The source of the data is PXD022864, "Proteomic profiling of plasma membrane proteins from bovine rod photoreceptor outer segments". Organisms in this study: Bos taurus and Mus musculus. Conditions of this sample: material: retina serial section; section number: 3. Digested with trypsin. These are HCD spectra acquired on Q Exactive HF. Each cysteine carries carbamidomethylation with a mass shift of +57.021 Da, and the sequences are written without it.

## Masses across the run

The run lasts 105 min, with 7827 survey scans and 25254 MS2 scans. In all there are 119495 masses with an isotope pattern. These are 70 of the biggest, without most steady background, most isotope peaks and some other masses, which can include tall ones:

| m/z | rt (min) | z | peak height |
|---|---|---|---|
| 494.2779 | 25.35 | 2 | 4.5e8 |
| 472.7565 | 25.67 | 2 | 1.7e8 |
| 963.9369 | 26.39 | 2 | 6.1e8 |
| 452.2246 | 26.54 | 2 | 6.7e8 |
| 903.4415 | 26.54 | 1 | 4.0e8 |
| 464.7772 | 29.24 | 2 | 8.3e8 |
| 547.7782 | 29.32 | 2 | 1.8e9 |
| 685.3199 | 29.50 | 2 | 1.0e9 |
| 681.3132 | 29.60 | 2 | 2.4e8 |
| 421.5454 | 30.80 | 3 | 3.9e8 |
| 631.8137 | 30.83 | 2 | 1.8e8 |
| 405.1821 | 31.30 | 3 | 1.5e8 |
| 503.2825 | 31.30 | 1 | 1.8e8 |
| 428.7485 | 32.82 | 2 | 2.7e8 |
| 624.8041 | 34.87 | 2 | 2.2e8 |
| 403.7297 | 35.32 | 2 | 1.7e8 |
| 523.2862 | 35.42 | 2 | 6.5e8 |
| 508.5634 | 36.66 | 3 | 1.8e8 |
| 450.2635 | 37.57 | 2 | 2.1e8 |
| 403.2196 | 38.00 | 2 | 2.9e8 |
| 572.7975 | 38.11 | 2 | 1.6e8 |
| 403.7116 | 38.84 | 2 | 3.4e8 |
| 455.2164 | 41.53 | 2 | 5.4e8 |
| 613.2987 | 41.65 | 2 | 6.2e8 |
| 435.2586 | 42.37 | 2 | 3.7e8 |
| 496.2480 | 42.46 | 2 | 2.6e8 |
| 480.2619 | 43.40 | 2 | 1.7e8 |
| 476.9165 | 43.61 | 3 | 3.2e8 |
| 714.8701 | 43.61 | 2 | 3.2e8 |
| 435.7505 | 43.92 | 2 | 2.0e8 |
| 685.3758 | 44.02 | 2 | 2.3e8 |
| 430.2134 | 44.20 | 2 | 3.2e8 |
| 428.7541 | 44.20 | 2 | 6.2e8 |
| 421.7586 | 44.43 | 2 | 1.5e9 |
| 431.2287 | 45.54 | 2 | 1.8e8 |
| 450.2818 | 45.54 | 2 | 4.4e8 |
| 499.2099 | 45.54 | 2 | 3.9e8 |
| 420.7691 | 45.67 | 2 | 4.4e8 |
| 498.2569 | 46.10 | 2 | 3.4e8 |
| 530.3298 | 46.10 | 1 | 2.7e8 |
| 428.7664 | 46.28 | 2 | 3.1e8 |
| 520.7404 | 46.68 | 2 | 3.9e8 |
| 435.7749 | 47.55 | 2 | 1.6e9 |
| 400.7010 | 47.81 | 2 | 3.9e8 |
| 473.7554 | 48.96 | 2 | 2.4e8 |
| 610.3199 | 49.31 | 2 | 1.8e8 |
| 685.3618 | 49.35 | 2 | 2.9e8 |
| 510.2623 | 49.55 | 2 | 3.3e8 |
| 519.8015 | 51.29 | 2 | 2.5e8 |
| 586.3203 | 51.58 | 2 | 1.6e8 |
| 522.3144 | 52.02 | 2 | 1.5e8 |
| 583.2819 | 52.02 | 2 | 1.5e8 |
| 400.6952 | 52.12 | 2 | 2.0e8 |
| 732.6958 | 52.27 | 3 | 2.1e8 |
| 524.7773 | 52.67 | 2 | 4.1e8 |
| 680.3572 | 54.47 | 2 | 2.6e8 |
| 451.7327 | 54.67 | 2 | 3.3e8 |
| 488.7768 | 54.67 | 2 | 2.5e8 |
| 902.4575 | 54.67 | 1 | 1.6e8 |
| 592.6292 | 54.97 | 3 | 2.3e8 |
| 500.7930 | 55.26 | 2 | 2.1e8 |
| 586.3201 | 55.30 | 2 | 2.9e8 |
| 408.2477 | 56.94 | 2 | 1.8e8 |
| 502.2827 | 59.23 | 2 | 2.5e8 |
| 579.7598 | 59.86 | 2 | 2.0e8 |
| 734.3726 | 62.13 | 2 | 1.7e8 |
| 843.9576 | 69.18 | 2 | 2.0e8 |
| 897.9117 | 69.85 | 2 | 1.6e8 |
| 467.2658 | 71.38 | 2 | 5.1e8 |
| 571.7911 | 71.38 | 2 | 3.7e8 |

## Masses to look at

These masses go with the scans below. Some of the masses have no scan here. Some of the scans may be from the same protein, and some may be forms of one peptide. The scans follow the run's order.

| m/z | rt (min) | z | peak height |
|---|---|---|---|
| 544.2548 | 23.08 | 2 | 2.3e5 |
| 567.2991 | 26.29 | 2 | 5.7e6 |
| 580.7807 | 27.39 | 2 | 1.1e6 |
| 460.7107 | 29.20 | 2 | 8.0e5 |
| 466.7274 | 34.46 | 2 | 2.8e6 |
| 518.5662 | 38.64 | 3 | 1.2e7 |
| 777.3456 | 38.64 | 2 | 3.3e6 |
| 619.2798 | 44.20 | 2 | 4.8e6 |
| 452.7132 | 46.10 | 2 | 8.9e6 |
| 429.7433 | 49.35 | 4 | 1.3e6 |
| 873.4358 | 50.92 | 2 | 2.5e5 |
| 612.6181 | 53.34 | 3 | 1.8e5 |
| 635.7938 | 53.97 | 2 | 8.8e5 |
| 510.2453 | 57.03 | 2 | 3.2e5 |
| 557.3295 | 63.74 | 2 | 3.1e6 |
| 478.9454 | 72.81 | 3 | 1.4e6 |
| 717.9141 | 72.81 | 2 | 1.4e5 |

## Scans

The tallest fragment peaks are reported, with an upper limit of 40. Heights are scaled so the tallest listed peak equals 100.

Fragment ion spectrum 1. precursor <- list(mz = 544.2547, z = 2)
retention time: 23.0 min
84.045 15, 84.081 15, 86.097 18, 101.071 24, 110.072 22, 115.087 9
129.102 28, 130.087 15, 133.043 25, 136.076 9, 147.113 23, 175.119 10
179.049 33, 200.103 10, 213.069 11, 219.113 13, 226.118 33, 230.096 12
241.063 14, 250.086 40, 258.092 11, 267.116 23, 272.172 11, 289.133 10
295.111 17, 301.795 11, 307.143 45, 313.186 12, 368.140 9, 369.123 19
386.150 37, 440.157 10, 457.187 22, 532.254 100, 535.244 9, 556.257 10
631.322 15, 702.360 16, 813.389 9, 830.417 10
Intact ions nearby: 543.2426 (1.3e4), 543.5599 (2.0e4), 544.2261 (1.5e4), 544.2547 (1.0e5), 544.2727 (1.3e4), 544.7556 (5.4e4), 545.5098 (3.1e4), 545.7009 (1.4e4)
Annotated peaks: y1 +K 147.113, y2 +C 307.143, y4 +PQ 532.254, y5 +V 631.322, y6 +A 702.360, y7 +Q 830.417, b2 +CP 258.092, b3 +Q 386.150, b4 +A 457.187, b5 +V 556.257, y1-H2O 129.102, y1-NH3 130.087, y2-H2O 289.133, y7-NH3 813.389, b3-H2O 368.140, b3-NH3 369.123, b4-NH3 440.157, a1 133.043, a2 230.096, prec-H2O++ 535.244, internal-QA 200.103, internal-PQ 226.118, Imm-Q-NH3 84.045, Imm-K-NH3 84.081, Imm-Q 101.071
Call: CPQAVPQCK, probability 0.99
Source protein: Leucine-rich repeat, immunoglobulin-like domain and transmembrane domain-containing protein 2 (Lrit2, Q6PFC5)

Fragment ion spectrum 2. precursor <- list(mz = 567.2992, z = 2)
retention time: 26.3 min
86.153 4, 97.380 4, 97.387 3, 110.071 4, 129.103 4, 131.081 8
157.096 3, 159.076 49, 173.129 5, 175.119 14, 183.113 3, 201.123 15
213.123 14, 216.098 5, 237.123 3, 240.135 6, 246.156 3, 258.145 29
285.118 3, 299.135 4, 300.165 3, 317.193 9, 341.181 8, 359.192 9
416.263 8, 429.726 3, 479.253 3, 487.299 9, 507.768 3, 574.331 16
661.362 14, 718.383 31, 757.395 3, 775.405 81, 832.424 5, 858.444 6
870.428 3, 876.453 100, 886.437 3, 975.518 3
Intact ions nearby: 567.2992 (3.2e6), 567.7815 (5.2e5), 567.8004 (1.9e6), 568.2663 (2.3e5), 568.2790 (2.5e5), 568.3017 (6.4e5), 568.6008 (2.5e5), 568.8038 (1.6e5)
Annotated peaks: y1 +R 175.119, y2 +A 246.156, y3 +A 317.193, y4 +V 416.263, y5 +A 487.299, y6 +S 574.331, y7 +S 661.362, y8 +G 718.383, y9 +G 775.405, y10 +T 876.453, y11 +V 975.518, b2 +TG 159.076, b3 +V 258.145, b4 +T 359.192, y3-NH3 300.165, y9-H2O 757.395, y10-H2O 858.444, y10-H2O++ 429.726, y12-H2O++ 507.768, b3-H2O 240.135, b4-H2O 341.181, b11-H2O 870.428, a2 131.081, internal-GV-CO 129.103, internal-GV 157.096, internal-VT-CO 173.129, internal-VT-H2O 183.113, internal-VT 201.123, internal-TGG 216.098
Call: TGVTGGSSAVAAR, probability 0.99
Source protein: Regulator of G-protein signaling 9-binding protein (Rgs9bp, Q148R9)

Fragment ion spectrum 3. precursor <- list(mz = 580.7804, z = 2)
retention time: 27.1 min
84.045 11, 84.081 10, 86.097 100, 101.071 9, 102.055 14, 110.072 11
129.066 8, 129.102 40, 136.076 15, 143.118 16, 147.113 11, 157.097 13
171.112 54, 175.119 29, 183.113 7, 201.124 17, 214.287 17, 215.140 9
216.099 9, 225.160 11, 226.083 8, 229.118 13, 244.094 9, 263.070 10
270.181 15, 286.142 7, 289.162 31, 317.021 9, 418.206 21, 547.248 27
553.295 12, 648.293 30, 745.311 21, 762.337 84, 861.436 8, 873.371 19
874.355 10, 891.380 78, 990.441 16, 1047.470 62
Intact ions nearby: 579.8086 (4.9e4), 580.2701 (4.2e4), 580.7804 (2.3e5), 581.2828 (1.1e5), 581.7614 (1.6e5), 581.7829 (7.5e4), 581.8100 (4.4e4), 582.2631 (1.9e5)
Annotated peaks: y1 +R 175.119, y2 +N 289.162, y3 +E 418.206, y4 +E 547.248, y5 +T 648.293, y6 +N 762.337, y7 +E 891.380, y8 +V 990.441, y9 +G 1047.470, b2 +IG 171.112, b3 +V 270.181, y6-NH3 745.311, y7-H2O 873.371, y7-NH3 874.355, a2 143.118, internal-GV-CO 129.102, internal-GV 157.097, internal-VE-CO 201.124, internal-NT 216.099, internal-EN-H2O 226.083, internal-VE 229.118, internal-EN 244.094, Imm-E-H2O 84.045, Imm-L/I 86.097, Imm-E 102.055
Call: IGVENTEENR, probability 0.99
Source protein: Fructose-bisphosphate aldolase C (Aldoc, P05063)

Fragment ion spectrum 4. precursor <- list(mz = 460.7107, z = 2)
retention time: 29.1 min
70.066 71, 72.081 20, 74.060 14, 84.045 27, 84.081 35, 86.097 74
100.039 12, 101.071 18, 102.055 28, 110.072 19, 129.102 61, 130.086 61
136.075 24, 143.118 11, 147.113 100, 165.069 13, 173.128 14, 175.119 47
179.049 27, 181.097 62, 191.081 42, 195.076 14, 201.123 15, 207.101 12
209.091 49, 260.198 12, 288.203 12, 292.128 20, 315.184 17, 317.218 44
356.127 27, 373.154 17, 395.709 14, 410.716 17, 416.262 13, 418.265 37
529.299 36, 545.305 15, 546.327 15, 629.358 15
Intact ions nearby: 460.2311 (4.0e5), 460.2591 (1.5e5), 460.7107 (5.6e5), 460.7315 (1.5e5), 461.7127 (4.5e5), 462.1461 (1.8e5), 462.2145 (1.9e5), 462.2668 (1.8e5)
Annotated peaks: y1 +R 175.119, y2 +L 288.203, y3 +Q 416.262, y4 +E 545.305, b1 +(ac)-G 100.039, Imm-E-H2O 84.045, Imm-L/I 86.097, Imm-Q 101.071, Imm-E 102.055
Call: (ac)-GEM(ox)EQLR, probability 0.60 or EMDEQIR, probability 0.30
Another sequence also explains some of the peaks.
Source protein: Guanine nucleotide-binding protein G(I)/G(S)/G(T) subunit beta-3 (Gnb3, Q61011), if the peptide is right

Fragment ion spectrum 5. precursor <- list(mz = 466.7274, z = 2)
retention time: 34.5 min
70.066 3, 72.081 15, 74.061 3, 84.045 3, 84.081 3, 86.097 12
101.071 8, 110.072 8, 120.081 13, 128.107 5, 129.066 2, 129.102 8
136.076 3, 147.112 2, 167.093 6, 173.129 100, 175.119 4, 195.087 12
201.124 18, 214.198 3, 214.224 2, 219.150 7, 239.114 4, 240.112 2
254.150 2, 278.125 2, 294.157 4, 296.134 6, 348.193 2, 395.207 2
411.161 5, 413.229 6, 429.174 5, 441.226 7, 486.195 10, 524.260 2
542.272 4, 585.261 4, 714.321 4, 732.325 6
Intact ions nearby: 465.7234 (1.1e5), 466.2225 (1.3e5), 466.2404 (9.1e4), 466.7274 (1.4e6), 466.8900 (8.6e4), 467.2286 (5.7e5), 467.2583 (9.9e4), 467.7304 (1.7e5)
Annotated peaks: y4 429.174, y5 +G 486.195, y6 +V 585.261, y7 +F 732.325, b2 +TV 201.124, b3 +F 348.193, y4-H2O 411.161, y7-H2O 714.321, a1 74.061, a2 173.129, internal-GH-CO 167.093, internal-GH 195.087, internal-HT 239.114, internal-GHT-H2O 278.125, internal-VGH 294.157, internal-GHT 296.134, internal-VGHT 395.207, internal-FVGH 441.226, Imm-V 72.081, Imm-H 110.072, Imm-F 120.081
Call: TVFVGHTGD, probability 0.98
Source protein: Guanine nucleotide-binding protein G(I)/G(S)/G(T) subunit beta-3 (Gnb3, Q61011)

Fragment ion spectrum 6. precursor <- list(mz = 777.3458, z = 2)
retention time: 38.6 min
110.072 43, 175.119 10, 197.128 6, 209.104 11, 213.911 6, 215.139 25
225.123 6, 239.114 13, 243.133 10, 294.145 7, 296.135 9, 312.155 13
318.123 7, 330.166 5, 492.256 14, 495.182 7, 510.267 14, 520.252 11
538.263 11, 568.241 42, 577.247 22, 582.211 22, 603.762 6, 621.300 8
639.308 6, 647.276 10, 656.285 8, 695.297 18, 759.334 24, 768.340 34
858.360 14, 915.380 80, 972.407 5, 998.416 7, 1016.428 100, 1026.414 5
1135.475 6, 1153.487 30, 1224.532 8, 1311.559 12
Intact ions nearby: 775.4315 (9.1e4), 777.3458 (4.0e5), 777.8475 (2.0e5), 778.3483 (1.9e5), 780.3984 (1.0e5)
Annotated peaks: y1 +R 175.119, y3 +CC 495.182, y4 +S 582.211, y5 +L 695.297, y6 +Y 858.360, y7 +G 915.380, y8 +T 1016.428, y9 +H 1153.487, y9++ 577.247, y10 +A 1224.532, y11 +S 1311.559, y11++ 656.285, b2 +EL 243.133, b3 +S 330.166, b5 +AH 538.263, b6 +T 639.308, y2-NH3 318.123, y8-H2O 998.416, y9-H2O 1135.475, y9-H2O++ 568.241, y10-H2O++ 603.762, y11-H2O++ 647.276, b2-H2O 225.123, b3-H2O 312.155, b5-H2O 520.252, b6-H2O 621.300, a2 215.139, a5 510.267, prec-H2O++ 768.340, internal-AH 209.104, internal-HT 239.114, internal-SAH 296.135, Imm-H 110.072
Call: ELSAHTGYLSCCR, probability 0.99
Source protein: Guanine nucleotide-binding protein G(I)/G(S)/G(T) subunit beta-3 (Gnb3, Q61011)

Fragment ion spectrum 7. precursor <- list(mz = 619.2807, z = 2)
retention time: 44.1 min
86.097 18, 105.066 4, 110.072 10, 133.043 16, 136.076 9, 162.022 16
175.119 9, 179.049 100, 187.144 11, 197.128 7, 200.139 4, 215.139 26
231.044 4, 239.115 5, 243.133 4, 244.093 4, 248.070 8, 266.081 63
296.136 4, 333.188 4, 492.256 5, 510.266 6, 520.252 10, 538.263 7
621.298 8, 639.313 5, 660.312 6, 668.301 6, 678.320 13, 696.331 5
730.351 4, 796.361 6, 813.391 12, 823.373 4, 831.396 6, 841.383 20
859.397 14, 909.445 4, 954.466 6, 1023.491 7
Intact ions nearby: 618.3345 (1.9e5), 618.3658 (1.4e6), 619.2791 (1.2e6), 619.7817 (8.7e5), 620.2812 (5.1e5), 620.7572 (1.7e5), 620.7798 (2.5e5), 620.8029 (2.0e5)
Against scan 6, this peptide measures about 316.13 Da lighter. The peaks in common include scan 6's b2, b5 and b6. Moved by the same mass: that scan's y3 to 179.049 (y1 here), y4 to 266.081 (y2 here).
Annotated peaks: y1 +C 179.049, y2 +S 266.081, b2 +EL 243.133, b5 +SAH 538.263, b6 +T 639.313, b7 +G 696.331, b8 +Y 859.397, y2-H2O 248.070, b5-H2O 520.252, b6-H2O 621.298, b7-H2O 678.320, b8-H2O 841.383, b9-H2O 954.466, a2 215.139, a5 510.266, a8 831.396, internal-HT 239.115, internal-SAH 296.136, Imm-L/I 86.097, Imm-H 110.072, Imm-C(cam) 133.043, Imm-Y 136.076
Call: ELSAHTGYLSC, probability 0.99
Source protein: Guanine nucleotide-binding protein G(I)/G(S)/G(T) subunit beta-3 (Gnb3, Q61011)

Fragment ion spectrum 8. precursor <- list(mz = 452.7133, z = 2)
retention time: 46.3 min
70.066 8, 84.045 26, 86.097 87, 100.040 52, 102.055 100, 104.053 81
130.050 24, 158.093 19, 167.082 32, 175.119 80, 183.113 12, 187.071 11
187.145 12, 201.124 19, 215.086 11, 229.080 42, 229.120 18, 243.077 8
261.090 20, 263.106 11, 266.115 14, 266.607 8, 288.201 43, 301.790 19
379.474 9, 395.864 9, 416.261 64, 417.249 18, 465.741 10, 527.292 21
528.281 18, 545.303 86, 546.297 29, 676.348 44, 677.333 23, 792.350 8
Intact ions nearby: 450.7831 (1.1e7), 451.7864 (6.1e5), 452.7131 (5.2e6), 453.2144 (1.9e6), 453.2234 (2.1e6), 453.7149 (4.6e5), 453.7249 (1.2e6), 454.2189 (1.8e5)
Annotated peaks: y1 +R 175.119, y2 +L 288.201, y3 +Q 416.261, y4 +E 545.303, y5 +M 676.348, b1 +(ac)-G 100.040, b2 +E 229.080, y1-NH3 158.093, y4-H2O 527.292, y4-NH3 528.281, internal-EM 261.090, Imm-E-H2O 84.045, Imm-L/I 86.097, Imm-E 102.055, Imm-M 104.053
Call: (ac)-GEMEQLR, probability 0.99
Source protein: Guanine nucleotide-binding protein G(I)/G(S)/G(T) subunit beta-3 (Gnb3, Q61011)

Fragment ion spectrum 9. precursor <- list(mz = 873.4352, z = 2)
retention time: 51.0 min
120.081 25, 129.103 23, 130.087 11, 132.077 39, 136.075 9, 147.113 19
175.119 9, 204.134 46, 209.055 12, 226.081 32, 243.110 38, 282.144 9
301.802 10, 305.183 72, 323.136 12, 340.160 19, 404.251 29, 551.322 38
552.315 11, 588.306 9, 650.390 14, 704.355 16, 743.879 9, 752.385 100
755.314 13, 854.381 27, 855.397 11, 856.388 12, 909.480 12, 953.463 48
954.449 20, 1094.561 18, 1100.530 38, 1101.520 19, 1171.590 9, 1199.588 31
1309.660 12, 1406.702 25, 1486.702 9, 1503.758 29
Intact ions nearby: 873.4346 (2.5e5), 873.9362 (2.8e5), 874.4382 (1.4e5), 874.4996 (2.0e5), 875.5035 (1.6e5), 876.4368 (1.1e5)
Annotated peaks: y1 +K 147.113, y2 +G 204.134, y3 +T 305.183, y4 +V 404.251, y5 +F 551.322, y6 +V 650.390, y8 +CV 909.480, y10 +GQ 1094.561, y12 +SQ 1309.660, y13 +P 1406.702, y14 +P 1503.758, y14++ 752.385, b2 +NQ 243.110, b3 +P 340.160, y1-H2O 129.103, y1-NH3 130.087, y14-NH3++ 743.879, b2-NH3 226.081, b3-NH3 323.136, internal-PPS 282.144, Imm-F 120.081
Call: NQPPSQGQCVVFVTGK, probability 0.99
Source protein: Leucine-rich repeat, immunoglobulin-like domain and transmembrane domain-containing protein 2 (Lrit2, Q6PFC5)

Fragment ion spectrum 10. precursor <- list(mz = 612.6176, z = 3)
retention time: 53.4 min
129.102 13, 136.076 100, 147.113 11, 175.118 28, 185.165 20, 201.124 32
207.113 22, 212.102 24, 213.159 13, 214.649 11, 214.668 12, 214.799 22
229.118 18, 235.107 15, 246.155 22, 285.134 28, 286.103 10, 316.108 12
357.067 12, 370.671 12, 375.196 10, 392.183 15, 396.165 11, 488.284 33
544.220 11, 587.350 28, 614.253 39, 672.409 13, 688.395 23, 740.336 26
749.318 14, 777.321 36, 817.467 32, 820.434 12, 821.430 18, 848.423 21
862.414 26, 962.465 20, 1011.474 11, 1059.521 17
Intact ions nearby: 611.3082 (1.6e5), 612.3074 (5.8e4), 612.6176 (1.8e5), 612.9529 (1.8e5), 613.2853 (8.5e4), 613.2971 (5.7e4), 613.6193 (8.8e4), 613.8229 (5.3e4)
Annotated peaks: y1 +R 175.118, y2 +A 246.155, y3 +E 375.196, y4 +L 488.284, y5 +V 587.350, y6 +T 688.395, y7 +C 848.423, y8 +N 962.465, y9 +P 1059.521, b2 +HF 285.134, b5 +EEA 614.253, b6 +Y 777.321, b3-H2O 396.165, a6 749.318, internal-VL-CO 185.165, internal-TV 201.124, internal-AY-CO 207.113, internal-PN 212.102, internal-VL 213.159, internal-AY 235.107, Imm-Y 136.076
Call: HFEEAYPNCTVLEAR, probability 0.99
Source protein: Mechanosensitive cation channel TMEM63B (Tmem63b, Q3TWI9)

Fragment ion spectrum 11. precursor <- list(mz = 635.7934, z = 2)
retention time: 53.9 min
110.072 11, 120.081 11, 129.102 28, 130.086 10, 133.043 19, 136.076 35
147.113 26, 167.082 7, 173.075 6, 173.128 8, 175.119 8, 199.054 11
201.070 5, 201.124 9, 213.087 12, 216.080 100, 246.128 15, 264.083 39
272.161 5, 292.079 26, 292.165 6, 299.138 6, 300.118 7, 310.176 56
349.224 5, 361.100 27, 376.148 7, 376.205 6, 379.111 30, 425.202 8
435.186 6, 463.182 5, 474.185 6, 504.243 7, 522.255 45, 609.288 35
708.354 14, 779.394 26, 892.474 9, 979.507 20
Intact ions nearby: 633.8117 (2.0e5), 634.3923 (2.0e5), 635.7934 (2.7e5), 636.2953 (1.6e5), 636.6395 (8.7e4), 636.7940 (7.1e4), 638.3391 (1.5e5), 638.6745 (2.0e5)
Annotated peaks: y1 +K 147.113, y2 +Y 310.176, y3 +D 425.202, y4 +P 522.255, y5 +S 609.288, y6 +V 708.354, y7 +A 779.394, y8 +L 892.474, y9 +S 979.507, b2 +CM 292.079, b3 +S 379.111, y1-H2O 129.102, y1-NH3 130.086, y2-H2O 292.165, y4-H2O 504.243, b3-H2O 361.100, b4-H2O 474.185, a1 133.043, a2 264.083, internal-SL-CO 173.128, internal-SL 201.124, internal-PD 213.087, internal-SLA 272.161, internal-SPD 300.118, internal-PDY 376.148, internal-SPDY 463.182, Imm-Y 136.076
Call: CMSLAVSPDYK, probability 0.99
Source protein: Guanine nucleotide-binding protein G(I)/G(S)/G(T) subunit beta-3 (Gnb3, Q61011)

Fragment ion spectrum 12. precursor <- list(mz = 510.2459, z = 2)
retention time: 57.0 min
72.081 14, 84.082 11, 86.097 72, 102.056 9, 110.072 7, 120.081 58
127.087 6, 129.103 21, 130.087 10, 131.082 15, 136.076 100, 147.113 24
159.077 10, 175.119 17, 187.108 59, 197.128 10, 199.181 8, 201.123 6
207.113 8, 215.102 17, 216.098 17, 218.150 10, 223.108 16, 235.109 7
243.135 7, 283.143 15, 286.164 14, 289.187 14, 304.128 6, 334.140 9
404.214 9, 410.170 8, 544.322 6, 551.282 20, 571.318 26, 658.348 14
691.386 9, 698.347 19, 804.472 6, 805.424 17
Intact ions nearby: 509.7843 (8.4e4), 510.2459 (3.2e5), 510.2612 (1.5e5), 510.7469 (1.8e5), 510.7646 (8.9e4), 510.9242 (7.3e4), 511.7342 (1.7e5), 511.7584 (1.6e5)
Annotated peaks: y1 +K 147.113, y2 +A 218.150, y3 +A 289.187, y4 +D 404.214, y5 +F 551.282, y6 +F 698.347, b2 +AS 159.077, y1-H2O 129.103, y1-NH3 130.087, y2-NH3 201.123, b3-H2O 304.128, a2 131.082, internal-FDA 334.140, internal-FFD 410.170, Imm-K-NH3 84.082, Imm-F 120.081, Imm-Y 136.076
Call: ASYFFDAAK, probability 0.99
Source protein: WD repeat-containing protein 35 (Wdr35, Q8BND3)

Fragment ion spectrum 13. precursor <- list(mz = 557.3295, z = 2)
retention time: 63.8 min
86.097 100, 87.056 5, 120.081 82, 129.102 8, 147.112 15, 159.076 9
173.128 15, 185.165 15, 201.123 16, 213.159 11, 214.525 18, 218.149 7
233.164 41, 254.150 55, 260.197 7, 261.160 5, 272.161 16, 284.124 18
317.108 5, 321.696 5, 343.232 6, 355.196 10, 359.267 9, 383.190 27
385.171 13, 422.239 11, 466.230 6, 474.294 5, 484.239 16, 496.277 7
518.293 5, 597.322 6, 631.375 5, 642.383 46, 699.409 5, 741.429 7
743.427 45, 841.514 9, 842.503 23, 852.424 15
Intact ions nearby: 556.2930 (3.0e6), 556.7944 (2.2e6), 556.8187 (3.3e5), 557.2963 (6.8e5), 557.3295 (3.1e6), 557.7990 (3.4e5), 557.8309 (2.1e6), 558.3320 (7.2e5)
Annotated peaks: no assignments
Call: no reliable match

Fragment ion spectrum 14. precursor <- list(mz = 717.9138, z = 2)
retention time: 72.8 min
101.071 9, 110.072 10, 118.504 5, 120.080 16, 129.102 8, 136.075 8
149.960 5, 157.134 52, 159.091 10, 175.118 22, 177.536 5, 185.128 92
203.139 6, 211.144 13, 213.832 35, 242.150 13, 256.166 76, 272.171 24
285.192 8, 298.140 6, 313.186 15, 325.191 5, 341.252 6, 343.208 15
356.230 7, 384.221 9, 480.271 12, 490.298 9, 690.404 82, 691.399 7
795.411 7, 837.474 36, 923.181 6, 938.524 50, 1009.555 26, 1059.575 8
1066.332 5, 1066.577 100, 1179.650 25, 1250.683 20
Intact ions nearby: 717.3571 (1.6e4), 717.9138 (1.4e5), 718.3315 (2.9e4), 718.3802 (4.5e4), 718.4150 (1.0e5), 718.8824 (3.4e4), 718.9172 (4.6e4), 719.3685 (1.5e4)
Annotated peaks: y1 +R 175.118, y2 +P 272.171, y3 +A 343.208, y4 +H 480.271, y6 +PL 690.404, y7 +F 837.474, y8 +T 938.524, y9 +A 1009.555, y10 +G 1066.577, y11 +L 1179.650, y12 +A 1250.683, b2 +AL 185.128, b3 +A 256.166, a2 157.134, internal-PL 211.144, internal-ALG 242.150, internal-ALGA 313.186, Imm-H 110.072, Imm-F 120.080
Call: ALALGATFPLHAPR, probability 0.99
Source protein: Regulator of G-protein signaling 9-binding protein (Rgs9bp, Q148R9)

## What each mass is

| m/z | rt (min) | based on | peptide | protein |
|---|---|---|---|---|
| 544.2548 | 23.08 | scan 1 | CPQAVPQCK | Lrit2 |
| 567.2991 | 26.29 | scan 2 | TGVTGGSSAVAAR | Rgs9bp |
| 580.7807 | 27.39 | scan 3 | IGVENTEENR | Aldoc |
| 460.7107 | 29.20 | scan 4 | (ac)-GEM(ox)EQLR (uncertain) | Gnb3, if the peptide is right |
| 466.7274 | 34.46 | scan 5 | TVFVGHTGD | Gnb3 |
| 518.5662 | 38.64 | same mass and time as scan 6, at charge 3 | ELSAHTGYLSCCR | Gnb3 |
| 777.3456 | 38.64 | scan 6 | ELSAHTGYLSCCR | Gnb3 |
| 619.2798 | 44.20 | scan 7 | ELSAHTGYLSC | Gnb3 |
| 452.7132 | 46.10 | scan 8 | (ac)-GEMEQLR | Gnb3 |
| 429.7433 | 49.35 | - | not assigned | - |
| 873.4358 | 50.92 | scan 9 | NQPPSQGQCVVFVTGK | Lrit2 |
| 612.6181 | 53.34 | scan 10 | HFEEAYPNCTVLEAR | Tmem63b |
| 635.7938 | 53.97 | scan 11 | CMSLAVSPDYK | Gnb3 |
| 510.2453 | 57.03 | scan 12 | ASYFFDAAK | Wdr35 |
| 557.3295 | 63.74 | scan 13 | not assigned | - |
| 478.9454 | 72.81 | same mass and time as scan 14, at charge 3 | ALALGATFPLHAPR | Rgs9bp |
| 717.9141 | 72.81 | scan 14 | ALALGATFPLHAPR | Rgs9bp |

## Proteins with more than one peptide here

- Scans 1 and 9: 2 peptides of Leucine-rich repeat, immunoglobulin-like domain and transmembrane domain-containing protein 2 (Lrit2, Q6PFC5). These scans cover residues 437-452 and 509-517 of its 549 residues.
- Scans 2 and 14: 2 peptides of Regulator of G-protein signaling 9-binding protein (Rgs9bp, Q148R9). These scans cover residues 96-109 and 115-127 of its 237 residues.
- Scans 5, 6, 7, 8 and 11: 5 peptides of Guanine nucleotide-binding protein G(I)/G(S)/G(T) subunit beta-3 (Gnb3, Q61011). These scans cover residues 2-8, 138-150 and 178-197 of its 340 residues. Scan 4 may belong here too.